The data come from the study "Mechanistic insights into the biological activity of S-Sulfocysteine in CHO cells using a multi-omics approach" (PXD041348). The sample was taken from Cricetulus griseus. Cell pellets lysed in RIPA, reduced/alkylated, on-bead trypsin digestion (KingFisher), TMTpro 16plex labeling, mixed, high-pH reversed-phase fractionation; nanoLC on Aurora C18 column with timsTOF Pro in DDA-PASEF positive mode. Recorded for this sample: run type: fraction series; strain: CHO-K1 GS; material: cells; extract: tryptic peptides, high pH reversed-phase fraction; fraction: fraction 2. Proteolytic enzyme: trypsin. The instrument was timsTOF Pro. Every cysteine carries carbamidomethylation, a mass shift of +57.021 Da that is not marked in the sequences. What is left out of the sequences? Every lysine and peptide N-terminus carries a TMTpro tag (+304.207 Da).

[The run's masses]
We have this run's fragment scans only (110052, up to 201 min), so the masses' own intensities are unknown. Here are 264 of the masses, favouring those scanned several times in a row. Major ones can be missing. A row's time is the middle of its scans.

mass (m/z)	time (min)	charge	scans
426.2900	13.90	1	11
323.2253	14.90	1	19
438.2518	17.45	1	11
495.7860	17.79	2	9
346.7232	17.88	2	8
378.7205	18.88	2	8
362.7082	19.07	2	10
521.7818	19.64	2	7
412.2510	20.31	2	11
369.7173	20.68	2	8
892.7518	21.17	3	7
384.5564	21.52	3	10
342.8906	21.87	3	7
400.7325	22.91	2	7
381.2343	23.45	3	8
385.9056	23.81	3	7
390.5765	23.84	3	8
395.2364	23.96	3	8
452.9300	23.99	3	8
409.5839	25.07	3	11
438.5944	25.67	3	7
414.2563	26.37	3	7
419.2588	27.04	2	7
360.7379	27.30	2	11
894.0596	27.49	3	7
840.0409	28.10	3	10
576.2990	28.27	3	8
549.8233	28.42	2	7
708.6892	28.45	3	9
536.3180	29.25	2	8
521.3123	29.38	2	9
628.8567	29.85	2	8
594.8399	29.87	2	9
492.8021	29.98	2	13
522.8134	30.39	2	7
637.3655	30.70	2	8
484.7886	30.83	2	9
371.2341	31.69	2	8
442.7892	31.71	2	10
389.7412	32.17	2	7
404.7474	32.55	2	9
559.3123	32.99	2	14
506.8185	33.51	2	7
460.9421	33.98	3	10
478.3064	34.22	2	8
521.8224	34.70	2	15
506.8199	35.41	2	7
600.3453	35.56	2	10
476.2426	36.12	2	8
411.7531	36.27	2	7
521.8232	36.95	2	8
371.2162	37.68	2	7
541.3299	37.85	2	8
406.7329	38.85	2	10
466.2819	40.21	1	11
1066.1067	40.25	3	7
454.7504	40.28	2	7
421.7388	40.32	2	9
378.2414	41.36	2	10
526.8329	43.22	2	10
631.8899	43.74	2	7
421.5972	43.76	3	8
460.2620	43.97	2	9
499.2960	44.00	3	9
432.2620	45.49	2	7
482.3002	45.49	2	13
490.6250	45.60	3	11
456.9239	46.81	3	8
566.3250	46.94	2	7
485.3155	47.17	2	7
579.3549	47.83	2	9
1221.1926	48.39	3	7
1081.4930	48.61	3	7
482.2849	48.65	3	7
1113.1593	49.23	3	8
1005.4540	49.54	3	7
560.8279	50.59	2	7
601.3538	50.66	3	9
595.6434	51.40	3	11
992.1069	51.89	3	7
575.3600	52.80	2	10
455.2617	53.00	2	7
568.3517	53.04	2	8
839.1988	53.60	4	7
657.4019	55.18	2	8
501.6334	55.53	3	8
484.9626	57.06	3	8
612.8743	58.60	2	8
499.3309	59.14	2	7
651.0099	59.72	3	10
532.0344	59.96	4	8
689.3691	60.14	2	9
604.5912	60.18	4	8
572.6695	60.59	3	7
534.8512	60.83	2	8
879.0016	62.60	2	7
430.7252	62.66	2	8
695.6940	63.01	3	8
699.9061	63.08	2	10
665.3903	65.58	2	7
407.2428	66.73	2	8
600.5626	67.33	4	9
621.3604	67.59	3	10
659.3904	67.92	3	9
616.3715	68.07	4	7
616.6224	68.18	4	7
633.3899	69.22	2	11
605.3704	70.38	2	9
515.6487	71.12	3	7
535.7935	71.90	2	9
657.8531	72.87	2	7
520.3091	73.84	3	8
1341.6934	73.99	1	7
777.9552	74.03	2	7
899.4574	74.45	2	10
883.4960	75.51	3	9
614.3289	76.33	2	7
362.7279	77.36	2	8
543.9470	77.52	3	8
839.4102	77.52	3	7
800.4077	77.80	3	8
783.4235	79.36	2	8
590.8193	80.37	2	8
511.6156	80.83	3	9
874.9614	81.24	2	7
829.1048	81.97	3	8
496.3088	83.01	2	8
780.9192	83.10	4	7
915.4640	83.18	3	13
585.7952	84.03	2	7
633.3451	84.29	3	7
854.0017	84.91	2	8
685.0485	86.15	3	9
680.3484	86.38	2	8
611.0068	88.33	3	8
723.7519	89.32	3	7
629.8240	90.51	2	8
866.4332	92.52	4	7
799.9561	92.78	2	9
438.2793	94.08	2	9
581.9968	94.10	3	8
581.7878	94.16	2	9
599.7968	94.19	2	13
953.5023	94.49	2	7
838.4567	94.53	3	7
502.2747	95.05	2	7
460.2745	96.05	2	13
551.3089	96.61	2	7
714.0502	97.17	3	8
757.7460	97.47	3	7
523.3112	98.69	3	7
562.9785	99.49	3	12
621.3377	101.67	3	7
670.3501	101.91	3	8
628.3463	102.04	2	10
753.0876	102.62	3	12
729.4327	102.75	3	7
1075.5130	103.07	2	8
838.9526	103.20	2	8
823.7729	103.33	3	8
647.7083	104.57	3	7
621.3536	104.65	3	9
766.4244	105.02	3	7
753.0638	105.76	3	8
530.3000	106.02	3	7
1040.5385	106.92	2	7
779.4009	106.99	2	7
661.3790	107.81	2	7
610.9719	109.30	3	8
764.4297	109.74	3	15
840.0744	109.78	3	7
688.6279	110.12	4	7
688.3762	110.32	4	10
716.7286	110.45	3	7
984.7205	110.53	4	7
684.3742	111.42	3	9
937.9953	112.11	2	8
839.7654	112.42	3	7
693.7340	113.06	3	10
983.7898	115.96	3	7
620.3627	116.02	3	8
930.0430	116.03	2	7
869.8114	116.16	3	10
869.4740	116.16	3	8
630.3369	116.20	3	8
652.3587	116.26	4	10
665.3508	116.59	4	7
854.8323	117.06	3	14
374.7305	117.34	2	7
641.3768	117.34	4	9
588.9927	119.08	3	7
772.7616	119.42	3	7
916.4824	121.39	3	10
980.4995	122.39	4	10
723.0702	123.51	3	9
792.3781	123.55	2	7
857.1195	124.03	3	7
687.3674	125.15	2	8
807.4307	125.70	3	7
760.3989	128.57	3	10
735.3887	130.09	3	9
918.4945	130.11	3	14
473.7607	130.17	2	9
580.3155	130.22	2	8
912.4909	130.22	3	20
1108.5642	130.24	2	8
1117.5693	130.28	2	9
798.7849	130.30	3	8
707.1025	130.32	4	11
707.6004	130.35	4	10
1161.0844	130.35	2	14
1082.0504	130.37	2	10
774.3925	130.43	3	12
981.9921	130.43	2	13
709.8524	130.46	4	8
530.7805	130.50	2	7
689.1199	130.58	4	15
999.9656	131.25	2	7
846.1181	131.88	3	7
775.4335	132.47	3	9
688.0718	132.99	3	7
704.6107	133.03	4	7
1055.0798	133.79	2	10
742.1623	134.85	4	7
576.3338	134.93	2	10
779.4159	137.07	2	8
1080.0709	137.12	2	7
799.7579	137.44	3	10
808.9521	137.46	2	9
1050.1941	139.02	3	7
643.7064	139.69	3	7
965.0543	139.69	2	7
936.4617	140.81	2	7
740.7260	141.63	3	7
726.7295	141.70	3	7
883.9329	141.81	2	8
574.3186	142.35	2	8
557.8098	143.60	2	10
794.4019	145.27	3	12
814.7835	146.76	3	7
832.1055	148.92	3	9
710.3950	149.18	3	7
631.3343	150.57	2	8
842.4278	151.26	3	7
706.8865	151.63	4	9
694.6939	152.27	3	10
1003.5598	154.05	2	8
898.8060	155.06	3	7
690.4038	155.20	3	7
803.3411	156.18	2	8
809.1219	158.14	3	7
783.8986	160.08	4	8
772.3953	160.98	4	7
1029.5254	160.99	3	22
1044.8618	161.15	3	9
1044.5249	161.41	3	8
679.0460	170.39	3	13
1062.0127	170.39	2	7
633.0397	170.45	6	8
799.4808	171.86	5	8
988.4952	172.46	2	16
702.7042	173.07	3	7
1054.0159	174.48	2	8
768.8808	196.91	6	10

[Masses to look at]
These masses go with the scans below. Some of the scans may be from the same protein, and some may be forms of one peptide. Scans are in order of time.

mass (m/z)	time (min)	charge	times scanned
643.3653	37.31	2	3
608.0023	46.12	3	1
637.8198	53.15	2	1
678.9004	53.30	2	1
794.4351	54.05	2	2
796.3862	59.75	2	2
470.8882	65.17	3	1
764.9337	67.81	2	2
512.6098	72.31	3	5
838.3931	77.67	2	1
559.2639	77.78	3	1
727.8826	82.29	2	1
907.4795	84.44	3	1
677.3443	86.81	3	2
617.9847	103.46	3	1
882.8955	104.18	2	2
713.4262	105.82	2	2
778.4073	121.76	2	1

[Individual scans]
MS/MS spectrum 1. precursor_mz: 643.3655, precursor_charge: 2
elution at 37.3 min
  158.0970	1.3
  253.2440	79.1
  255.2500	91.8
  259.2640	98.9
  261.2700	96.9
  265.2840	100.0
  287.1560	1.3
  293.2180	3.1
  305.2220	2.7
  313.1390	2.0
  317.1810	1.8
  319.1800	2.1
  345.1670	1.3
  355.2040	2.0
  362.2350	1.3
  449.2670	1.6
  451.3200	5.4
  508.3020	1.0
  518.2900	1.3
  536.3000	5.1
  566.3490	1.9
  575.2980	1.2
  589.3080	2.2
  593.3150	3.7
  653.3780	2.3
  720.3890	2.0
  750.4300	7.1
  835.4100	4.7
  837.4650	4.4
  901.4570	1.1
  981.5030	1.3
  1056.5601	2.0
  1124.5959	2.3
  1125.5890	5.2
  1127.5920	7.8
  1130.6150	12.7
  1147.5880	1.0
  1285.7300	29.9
Call: GSSPSDK (90%)
Fragment ions: precursor (1285.7300); y4 (750.4300); y1 (451.3200); b3 (536.3000); b6 (835.4100); y5 (837.4650); y3 (653.3780); b5 (720.3890); y2 (566.3490); b2 (449.2670); b3-H2O (518.2900); b1 (362.2350); a3 (508.3020)

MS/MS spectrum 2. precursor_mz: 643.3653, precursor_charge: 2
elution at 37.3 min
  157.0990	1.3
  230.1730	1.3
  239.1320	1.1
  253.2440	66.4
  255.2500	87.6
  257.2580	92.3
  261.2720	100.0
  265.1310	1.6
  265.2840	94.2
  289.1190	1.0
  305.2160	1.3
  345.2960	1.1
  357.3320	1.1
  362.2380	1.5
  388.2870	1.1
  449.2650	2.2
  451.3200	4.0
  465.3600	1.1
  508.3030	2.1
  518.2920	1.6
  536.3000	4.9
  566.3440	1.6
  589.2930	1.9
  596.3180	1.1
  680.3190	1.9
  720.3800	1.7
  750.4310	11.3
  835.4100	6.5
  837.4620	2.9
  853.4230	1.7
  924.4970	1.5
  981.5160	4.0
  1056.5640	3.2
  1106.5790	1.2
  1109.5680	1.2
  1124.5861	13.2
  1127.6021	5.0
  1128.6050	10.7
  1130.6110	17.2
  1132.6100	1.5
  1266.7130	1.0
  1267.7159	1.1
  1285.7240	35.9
The same precursor as scan 1 and at about the same time. Shared peaks include that scan's b2, b3, b5, b6, y1, y2, y4 and y5.
Call: GSSPSDK (90%)
Fragment ions: precursor (1285.7240); y4 (750.4310); b6 (835.4100); b3 (536.3000); y1 (451.3200); y5 (837.4620); b2 (449.2650); a3 (508.3030); b5 (720.3800); y2 (566.3440); b3-H2O (518.2920); y6 (924.4970); b1 (362.2380); cleaved tag (305.2160)

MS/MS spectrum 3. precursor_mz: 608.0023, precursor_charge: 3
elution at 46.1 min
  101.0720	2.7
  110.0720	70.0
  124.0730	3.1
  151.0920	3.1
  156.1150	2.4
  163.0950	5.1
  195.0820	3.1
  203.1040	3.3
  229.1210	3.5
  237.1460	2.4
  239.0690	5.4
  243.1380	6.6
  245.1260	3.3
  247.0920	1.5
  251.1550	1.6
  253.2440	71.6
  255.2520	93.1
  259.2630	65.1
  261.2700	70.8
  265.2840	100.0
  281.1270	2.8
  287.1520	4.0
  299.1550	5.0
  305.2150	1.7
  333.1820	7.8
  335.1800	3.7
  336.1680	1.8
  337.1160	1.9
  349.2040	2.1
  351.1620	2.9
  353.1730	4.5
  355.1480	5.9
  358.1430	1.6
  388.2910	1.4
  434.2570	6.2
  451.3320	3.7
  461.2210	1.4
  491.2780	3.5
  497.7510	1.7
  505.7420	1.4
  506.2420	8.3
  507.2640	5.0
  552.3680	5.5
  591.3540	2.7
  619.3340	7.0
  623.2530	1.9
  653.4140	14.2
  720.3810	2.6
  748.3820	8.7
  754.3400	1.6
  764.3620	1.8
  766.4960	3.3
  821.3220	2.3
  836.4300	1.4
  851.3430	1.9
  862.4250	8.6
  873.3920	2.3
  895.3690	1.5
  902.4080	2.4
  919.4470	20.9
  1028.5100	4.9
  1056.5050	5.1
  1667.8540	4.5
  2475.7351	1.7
Call: EGQENGHITTK (99%)
Fragment ions: Imm-H (110.0720); b6 (919.4470); y3 (653.4140); b4 (748.3820); b5 (862.4250); b3 (619.3340); b1 (434.2570); y2 (552.3680); b7 (1056.5050); a7 (1028.5100); b2 (491.2780); y4 (766.4960); Imm-Q (101.0720); a4 (720.3810); b6-NH3 (902.4080); cleaved tag (305.2150)

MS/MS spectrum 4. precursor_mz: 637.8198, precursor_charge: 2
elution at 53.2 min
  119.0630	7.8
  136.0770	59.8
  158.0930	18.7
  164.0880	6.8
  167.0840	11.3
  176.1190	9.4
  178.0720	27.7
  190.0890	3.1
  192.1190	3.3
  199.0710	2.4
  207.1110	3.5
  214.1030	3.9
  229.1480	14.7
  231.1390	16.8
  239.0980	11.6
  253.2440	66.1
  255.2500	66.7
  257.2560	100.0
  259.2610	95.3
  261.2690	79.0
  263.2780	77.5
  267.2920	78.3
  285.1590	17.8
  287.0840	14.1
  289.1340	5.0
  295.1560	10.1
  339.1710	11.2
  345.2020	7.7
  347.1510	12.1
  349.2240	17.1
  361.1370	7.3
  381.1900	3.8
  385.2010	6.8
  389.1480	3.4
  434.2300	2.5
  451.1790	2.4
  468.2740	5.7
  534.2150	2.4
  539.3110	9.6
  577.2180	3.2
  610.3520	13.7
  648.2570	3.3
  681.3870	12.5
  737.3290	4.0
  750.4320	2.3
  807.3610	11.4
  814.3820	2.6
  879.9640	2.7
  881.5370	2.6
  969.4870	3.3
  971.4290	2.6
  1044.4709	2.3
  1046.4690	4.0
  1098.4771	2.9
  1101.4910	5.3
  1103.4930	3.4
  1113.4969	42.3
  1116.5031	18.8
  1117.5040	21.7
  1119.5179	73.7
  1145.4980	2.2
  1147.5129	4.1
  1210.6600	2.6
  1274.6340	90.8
Call: YAAACQMR (90%)
Fragment ions: precursor (1274.6340); Imm-Y (136.0770); y1-NH3 (158.0930); b3 (610.3520); b4 (681.3870); y7 (807.3610); b2 (539.3110); b1 (468.2740); y2-NH3 (289.1340); y5-NH3 (648.2570); b6 (969.4870); y4-NH3 (577.2180)

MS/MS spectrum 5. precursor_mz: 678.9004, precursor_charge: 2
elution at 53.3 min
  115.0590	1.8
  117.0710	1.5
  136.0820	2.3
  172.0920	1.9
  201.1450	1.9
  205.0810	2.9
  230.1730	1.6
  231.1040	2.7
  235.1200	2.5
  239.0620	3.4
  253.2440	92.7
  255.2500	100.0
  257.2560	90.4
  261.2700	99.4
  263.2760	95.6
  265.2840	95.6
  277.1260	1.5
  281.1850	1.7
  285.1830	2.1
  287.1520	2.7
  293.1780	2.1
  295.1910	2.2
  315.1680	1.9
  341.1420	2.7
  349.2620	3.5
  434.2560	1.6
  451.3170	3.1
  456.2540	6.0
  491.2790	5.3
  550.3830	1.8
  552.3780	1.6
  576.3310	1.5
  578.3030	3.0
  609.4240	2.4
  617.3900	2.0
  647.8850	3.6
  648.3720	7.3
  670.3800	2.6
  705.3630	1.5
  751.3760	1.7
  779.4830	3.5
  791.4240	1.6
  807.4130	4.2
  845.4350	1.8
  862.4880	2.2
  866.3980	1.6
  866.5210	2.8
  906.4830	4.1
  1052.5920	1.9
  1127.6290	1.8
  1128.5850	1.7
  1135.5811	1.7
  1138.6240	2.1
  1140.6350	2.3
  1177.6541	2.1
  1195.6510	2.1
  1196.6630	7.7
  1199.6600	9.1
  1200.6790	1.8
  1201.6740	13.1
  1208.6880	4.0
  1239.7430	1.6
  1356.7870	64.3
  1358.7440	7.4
Call: ADSTQVK (90%)
Fragment ions: precursor (1356.7870); b2 (491.2790); b5 (807.4130); b6 (906.4830); y4 (779.4830); y1 (451.3170); b3 (578.3030); y5 (866.5210); precursor-NH3++ (670.3800); y2 (550.3830)

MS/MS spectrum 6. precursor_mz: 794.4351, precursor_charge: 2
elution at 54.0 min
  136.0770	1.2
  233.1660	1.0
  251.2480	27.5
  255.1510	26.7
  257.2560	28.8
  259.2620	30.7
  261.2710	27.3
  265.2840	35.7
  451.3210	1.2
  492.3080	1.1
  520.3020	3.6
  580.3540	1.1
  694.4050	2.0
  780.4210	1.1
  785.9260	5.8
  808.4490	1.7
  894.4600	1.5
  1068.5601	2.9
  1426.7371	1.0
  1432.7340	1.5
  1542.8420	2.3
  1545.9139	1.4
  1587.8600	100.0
Call: GGTPYNNEK (90%)
Fragment ions: precursor (1587.8600); precursor-NH3++ (785.9260); b3 (520.3020); y6 (1068.5601); y3 (694.4050); y4 (808.4490); b6 (894.4600); y1 (451.3210); Imm-Y (136.0770); b5 (780.4210); y2 (580.3540); a3 (492.3080)

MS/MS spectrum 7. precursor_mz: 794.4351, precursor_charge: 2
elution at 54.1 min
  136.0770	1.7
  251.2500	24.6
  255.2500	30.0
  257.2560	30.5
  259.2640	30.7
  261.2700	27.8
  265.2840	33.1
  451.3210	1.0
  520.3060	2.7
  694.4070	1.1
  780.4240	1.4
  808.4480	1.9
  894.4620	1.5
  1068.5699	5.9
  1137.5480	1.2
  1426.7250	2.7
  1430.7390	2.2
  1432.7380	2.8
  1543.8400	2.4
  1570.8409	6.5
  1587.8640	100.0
The same precursor as scan 6 and at about the same time. Shared peaks include scan 6's b3, b5, b6, y1, y3, y4 and y6.
Call: GGTPYNNEK (90%)
Fragment ions: precursor (1587.8640); y6 (1068.5699); b3 (520.3060); y4 (808.4480); Imm-Y (136.0770); b6 (894.4620); b5 (780.4240); b8 (1137.5480); y3 (694.4070); y1 (451.3210)

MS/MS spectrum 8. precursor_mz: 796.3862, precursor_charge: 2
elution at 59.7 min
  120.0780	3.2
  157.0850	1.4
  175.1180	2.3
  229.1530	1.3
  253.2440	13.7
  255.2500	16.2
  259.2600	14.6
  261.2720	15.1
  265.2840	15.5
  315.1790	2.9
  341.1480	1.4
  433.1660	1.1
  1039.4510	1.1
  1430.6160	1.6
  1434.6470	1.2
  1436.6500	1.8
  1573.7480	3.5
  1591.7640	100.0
Call: FTCSESQVSSR (60%)
Fragment ions: precursor (1591.7640); Imm-F (120.0780); y1 (175.1180); y9 (1039.4510)

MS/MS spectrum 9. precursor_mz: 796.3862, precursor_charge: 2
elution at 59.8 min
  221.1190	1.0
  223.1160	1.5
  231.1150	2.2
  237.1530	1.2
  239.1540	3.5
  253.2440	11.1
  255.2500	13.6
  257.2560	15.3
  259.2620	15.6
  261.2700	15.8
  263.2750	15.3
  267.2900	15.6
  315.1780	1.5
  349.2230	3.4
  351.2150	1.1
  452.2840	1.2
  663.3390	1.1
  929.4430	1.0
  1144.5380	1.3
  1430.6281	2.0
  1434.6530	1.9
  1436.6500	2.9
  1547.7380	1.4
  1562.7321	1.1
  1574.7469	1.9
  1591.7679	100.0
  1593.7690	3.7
Call: FTCSESQVSSR (70%)
Fragment ions: precursor (1591.7679); b7 (1144.5380); b1 (452.2840); y6 (663.3390); b5 (929.4430)

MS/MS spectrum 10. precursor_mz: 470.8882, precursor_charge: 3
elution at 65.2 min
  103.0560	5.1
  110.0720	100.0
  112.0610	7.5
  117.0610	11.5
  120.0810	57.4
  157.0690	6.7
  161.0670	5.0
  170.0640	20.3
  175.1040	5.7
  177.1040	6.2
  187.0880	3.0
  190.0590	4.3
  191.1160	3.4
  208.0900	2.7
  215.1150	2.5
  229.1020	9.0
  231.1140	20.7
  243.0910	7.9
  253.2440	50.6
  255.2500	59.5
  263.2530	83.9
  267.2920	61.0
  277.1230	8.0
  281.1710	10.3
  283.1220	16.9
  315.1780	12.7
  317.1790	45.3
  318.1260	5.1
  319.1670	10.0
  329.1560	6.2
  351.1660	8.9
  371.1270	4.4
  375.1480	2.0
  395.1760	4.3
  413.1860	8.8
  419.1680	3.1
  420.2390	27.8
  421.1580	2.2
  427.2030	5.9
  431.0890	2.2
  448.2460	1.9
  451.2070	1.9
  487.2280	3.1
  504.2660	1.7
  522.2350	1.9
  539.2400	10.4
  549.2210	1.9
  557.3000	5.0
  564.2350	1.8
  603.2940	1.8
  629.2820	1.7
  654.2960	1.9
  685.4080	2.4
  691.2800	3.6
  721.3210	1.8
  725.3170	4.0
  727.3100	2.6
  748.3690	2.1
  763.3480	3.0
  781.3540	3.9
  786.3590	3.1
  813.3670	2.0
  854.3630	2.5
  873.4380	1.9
Call: DHEWGFCR (95%)
Fragment ions: Imm-H (110.0720); Imm-F (120.0810); b1 (420.2390); y4 (539.2400); y2-NH3 (318.1260); b2 (557.3000); y5 (725.3170); y6-NH3++ (419.1680); y6 (854.3630)

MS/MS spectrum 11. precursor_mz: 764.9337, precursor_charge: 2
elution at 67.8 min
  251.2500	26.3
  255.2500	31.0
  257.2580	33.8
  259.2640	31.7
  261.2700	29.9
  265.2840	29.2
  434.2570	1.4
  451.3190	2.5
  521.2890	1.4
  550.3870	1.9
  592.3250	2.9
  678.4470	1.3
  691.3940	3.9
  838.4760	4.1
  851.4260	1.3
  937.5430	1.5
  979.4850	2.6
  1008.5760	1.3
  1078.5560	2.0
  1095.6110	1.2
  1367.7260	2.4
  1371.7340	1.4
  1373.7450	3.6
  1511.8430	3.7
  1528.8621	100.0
Call: ESAVCQVK (90%)
Fragment ions: precursor (1528.8621); y4 (838.4760); b4 (691.3940); b3 (592.3250); b6 (979.4850); y1 (451.3190); b7 (1078.5560); y2 (550.3870); y5 (937.5430); b2 (521.2890); b1 (434.2570); b5 (851.4260); y3 (678.4470); y6 (1008.5760); y7 (1095.6110)

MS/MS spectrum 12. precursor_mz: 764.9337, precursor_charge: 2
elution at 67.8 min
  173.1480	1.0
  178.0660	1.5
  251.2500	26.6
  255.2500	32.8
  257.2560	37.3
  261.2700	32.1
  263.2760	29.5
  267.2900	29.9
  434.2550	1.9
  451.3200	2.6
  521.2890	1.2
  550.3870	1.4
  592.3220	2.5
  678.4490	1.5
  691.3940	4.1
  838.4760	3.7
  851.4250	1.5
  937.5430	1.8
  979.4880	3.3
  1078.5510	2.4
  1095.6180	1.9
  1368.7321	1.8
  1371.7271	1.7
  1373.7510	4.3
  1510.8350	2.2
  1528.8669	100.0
The same precursor as scan 11 and at about the same time. Recurring here: scan 11's b6, b7, y1, y2, y3, y4, y5 and y7.
Call: ESAVCQVK (90%)
Fragment ions: precursor (1528.8669); b4 (691.3940); y4 (838.4760); b6 (979.4880); y1 (451.3200); b3 (592.3220); b7 (1078.5510); b1 (434.2550); y7 (1095.6180); y5 (937.5430); y3 (678.4490); b5 (851.4250); y2 (550.3870); b2 (521.2890)

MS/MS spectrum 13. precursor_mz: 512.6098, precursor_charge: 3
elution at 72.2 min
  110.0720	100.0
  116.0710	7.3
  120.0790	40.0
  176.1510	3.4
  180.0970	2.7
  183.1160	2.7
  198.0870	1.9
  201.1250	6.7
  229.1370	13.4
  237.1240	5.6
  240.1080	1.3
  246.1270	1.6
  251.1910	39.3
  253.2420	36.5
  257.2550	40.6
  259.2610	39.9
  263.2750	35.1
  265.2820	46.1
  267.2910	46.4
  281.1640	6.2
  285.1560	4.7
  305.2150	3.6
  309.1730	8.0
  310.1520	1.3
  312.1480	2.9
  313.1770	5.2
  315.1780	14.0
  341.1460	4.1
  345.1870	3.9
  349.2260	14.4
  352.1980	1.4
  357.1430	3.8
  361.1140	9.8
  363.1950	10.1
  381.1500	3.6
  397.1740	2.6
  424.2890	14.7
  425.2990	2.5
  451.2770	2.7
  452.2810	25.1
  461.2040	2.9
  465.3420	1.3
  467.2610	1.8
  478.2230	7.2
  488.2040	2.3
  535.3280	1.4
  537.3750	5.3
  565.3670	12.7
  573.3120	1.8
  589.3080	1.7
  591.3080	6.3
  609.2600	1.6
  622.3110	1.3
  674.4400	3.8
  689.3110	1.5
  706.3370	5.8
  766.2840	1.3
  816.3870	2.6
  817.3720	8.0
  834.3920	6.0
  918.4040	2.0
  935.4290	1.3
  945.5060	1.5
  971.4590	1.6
Call: FLHQDIDSTR (99%)
Fragment ions: Imm-H (110.0720); Imm-F (120.0790); b1 (452.2810); a1 (424.2890); b2 (565.3670); y3 (363.1950); y7-NH3 (817.3720); y4 (478.2230); y5 (591.3080); y7 (834.3920); y6 (706.3370); a2 (537.3750); y3-H2O (345.1870); int. HQD (381.1500); cleaved tag (305.2150); y7-H2O (816.3870); y8 (971.4590); y6-NH3 (689.3110); b5 (945.5060); b8-NH3++ (622.3110)

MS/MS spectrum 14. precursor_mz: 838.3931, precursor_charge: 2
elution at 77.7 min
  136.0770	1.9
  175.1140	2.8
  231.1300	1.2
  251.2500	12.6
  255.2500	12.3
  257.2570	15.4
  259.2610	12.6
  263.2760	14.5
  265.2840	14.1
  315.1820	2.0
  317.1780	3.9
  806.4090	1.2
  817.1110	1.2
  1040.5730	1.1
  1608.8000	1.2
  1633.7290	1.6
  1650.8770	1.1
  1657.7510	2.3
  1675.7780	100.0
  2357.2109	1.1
Call: SGGNWYAMENSR (60%)
Fragment ions: precursor (1675.7780); Imm-Y (136.0770); b5 (806.4090)

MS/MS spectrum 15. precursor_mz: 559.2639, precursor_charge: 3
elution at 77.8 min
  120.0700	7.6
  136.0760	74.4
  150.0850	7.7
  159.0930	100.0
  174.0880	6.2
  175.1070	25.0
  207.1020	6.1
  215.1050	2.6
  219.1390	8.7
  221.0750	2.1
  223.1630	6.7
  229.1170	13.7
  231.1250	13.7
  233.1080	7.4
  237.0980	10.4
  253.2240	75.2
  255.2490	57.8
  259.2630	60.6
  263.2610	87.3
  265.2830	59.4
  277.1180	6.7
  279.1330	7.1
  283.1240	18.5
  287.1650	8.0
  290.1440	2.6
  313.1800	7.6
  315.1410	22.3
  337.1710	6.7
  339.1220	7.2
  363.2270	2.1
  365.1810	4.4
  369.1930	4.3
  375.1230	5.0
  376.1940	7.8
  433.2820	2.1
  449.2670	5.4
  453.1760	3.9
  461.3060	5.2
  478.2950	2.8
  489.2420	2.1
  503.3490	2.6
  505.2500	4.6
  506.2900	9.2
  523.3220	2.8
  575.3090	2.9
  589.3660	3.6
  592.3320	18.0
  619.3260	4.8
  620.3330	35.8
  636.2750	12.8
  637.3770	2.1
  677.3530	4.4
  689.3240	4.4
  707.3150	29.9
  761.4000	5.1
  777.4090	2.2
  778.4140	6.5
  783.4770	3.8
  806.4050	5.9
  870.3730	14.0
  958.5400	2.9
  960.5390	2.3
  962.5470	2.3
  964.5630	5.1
Call: SGGNWYAMENSR (99%)
Fragment ions: Imm-W (159.0930); Imm-Y (136.0760); b4 (620.3330); y6 (707.3150); y7 (870.3730); y5 (636.2750); b3 (506.2900); y3 (376.1940); a5 (778.4140); b5 (806.4050); b2 (449.2670); a3 (478.2950)

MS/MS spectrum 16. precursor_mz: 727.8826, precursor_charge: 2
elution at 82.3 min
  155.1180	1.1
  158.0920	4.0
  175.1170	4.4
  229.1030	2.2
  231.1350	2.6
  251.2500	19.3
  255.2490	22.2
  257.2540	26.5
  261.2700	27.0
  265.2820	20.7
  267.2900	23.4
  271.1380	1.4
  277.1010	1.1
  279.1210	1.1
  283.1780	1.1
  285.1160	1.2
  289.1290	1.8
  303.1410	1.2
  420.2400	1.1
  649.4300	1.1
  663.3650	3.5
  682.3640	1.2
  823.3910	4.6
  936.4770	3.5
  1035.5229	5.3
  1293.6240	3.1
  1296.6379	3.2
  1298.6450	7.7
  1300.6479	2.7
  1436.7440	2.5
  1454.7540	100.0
Call: DSGVCLLSGSR (90%)
Fragment ions: precursor (1454.7540); y10 (1035.5229); b5 (823.3910); y1 (175.1170); y1-NH3 (158.0920); b4 (663.3650); b6 (936.4770); b1 (420.2400)

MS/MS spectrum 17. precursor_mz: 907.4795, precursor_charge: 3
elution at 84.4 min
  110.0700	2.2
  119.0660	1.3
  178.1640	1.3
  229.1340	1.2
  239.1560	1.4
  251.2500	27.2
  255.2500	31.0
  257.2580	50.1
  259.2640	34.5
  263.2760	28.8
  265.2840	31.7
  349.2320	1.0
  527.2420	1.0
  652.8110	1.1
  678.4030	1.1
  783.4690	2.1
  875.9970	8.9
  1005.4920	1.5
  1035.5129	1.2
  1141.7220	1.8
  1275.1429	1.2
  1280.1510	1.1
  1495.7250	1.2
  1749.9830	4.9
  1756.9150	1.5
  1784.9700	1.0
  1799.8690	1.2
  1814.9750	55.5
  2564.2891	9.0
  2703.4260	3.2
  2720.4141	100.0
Call: SCPEDAAVCAVDKNGSK (60%)
Fragment ions: precursor (2720.4141); y5 (1141.7220); y7++ (678.4030)

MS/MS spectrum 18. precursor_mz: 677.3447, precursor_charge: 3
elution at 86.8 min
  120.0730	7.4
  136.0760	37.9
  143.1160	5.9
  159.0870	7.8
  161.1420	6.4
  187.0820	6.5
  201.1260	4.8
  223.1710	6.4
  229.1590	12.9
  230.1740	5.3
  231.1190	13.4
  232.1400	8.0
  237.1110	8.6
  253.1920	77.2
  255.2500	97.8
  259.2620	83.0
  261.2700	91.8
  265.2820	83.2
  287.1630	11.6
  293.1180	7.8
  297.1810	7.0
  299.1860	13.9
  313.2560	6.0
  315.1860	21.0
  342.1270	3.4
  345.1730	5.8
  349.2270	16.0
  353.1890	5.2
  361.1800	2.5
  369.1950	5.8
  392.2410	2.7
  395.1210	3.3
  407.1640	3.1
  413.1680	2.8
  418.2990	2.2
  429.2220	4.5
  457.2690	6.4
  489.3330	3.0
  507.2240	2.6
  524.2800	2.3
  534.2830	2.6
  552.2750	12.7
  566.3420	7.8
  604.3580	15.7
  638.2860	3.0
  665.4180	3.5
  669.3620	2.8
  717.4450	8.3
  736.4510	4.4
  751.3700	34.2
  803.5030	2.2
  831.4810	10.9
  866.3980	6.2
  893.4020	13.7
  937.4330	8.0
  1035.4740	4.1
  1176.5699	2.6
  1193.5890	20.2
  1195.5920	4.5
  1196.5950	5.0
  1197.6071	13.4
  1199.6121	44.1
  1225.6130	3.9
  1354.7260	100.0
Call: SCPEDAAVCAVDK (90%)
Fragment ions: b5 (893.4020); b2 (552.2750); y2 (566.3420); y4 (736.4510); b7 (1035.4740); y3 (665.4180); b1 (392.2410); a2 (524.2800)
Probably co-isolated: LADINYEGR (2+), giving y2 (232.1400); y3 (361.1800); b2 (489.3330); b3 (604.3580); y5 (638.2860); b4 (717.4450); y6 (751.3700); y7 (866.3980); y8 (937.4330)

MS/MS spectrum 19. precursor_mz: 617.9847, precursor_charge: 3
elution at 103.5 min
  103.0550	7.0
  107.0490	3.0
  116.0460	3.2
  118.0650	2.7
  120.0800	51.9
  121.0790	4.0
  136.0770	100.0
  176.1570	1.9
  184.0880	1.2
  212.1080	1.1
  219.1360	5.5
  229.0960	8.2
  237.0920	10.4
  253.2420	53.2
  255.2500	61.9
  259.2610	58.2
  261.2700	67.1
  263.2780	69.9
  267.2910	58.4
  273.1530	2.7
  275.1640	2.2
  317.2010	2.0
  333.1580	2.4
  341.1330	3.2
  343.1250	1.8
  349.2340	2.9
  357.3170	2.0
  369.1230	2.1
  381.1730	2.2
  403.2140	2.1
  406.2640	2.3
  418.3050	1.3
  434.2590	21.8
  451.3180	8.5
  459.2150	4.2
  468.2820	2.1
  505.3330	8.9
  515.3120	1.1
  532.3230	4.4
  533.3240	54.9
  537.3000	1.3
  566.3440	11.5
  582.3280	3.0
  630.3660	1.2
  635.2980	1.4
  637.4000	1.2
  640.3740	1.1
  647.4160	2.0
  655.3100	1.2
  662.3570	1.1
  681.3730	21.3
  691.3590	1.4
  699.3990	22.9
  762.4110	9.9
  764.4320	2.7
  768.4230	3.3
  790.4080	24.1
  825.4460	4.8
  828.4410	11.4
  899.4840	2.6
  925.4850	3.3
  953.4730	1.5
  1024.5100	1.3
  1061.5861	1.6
Call: EVPCYAFDDK (99%)
Fragment ions: Imm-Y (136.0770); b2 (533.3240); Imm-F (120.0800); b4 (790.4080); b1 (434.2590); y3 (681.3730); y2 (566.3440); y4 (828.4410); a4 (762.4110); a2 (505.3330); y1 (451.3180); y5 (899.4840); a1 (406.2640); y2-NH3++ (275.1640); b5 (953.4730); b6 (1024.5100); b2-H2O (515.3120)

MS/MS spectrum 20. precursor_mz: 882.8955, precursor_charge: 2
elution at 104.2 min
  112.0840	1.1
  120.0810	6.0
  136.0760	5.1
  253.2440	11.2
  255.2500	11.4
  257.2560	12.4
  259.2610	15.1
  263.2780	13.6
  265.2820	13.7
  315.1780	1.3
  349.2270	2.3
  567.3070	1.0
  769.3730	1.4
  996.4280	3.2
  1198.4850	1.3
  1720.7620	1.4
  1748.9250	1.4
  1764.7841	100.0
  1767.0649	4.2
Call: FDSDSCTYYFR (60%)
Fragment ions: precursor (1764.7841); Imm-F (120.0810); Imm-Y (136.0760); y7 (996.4280); b4 (769.3730); y9 (1198.4850); b2 (567.3070)

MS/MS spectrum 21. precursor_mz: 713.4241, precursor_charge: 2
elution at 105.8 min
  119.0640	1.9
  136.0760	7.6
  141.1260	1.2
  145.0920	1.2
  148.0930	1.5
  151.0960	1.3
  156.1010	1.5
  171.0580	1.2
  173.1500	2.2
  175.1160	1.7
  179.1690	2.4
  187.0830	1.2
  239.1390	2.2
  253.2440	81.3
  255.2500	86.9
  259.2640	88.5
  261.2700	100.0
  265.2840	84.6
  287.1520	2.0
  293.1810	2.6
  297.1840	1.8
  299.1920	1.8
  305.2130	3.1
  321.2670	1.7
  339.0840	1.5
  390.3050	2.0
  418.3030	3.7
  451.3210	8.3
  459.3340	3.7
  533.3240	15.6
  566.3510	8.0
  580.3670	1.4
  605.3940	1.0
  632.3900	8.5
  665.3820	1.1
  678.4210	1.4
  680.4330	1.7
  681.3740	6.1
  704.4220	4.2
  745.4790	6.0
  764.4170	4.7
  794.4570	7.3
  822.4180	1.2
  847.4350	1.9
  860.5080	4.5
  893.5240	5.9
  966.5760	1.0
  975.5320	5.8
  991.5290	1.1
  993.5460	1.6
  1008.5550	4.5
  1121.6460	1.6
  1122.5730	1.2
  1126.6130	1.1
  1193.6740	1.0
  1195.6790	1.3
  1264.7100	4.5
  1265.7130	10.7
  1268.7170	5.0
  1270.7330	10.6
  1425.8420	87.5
Call: LDVIDDK (85%)
Fragment ions: precursor (1425.8420); b2 (533.3240); b3 (632.3900); y1 (451.3210); y2 (566.3510); y4 (794.4570); y3 (681.3740); b4 (745.4790); y5 (893.5240); b6 (975.5320); b5 (860.5080); y6 (1008.5550); precursor-H2O++ (704.4220); b1 (418.3030); cleaved tag (305.2130); a1 (390.3050); y6-NH3 (991.5290)

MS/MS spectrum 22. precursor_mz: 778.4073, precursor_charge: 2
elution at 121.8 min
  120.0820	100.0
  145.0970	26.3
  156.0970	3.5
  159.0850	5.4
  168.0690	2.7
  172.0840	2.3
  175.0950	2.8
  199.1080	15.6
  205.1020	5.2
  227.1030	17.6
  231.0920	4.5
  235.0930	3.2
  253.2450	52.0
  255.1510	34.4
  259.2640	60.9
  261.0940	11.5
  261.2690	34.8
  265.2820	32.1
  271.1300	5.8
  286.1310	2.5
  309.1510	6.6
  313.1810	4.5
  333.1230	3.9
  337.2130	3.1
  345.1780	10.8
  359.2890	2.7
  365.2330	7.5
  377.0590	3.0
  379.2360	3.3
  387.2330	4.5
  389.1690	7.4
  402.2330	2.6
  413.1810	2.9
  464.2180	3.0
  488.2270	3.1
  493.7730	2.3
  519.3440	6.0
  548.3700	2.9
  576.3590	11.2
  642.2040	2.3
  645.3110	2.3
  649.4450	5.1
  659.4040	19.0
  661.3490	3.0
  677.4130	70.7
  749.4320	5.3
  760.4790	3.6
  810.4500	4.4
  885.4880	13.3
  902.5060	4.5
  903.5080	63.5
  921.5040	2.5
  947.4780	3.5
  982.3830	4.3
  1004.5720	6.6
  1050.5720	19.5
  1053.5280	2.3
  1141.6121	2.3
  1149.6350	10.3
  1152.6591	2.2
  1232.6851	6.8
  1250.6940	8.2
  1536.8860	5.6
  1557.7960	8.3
Call: TLGTPEFVTATD (99%)
Fragment ions: Imm-F (120.0820); b4 (677.4130); b6 (903.5080); b7 (1050.5720); b4-H2O (659.4040); int. PE (227.1030); int. TP (199.1080); b6-H2O (885.4880); b3 (576.3590); b8 (1149.6350); b9 (1250.6940); y4-H2O (389.1690); b9-H2O (1232.6851); b2 (519.3440); y2 (235.0930); y5-H2O (488.2270); a3 (548.3700)

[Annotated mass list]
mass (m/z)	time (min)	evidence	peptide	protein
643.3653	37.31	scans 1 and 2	GSSPSDK	Igf2r
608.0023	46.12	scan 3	EGQENGHITTK	Igf2r
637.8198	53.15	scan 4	YAAACQMR	Igf2r
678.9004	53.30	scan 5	ADSTQVK	Igf2r
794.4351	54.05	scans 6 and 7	GGTPYNNEK	Igf2r
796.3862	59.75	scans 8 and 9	FTCSESQVSSR (uncertain)	Igf2r, if the peptide is right
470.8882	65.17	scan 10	DHEWGFCR	Igf2r
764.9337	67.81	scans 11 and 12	ESAVCQVK	Igf2r
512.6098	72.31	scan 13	FLHQDIDSTR	Igf2r
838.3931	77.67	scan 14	SGGNWYAMENSR (uncertain)	Igf2r, if the peptide is right
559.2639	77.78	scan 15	SGGNWYAMENSR	Igf2r
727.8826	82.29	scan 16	DSGVCLLSGSR	Igf2r
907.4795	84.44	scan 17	SCPEDAAVCAVDKNGSK (uncertain)	Igf2r, if the peptide is right
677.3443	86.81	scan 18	SCPEDAAVCAVDK	Igf2r
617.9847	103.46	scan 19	EVPCYAFDDK	Igf2r
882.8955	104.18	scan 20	FDSDSCTYYFR (uncertain)	Igf2r, if the peptide is right
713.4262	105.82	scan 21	LDVIDDK	Igf2r
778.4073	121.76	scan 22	TLGTPEFVTATD	Igf2r

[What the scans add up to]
- Scans 1, 2, 3, 4, 5, 6, 7, 10, 11, 12, 13, 15, 16, 18, 19, 21 and 22: 14 peptides of Cation-independent mannose-6-phosphate receptor (Igf2r, A0A8C2MX50). These scans cover residues 137-148, 171-180, 378-385, 387-393, 530-542, 711-719, 790-801, 826-833, 1024-1030, 1051-1060, 1853-1863, 1937-1944, 2066-2072 and 2382-2392 of its 2491 residues. Scans 8, 9, 14, 17 and 20 may belong here too.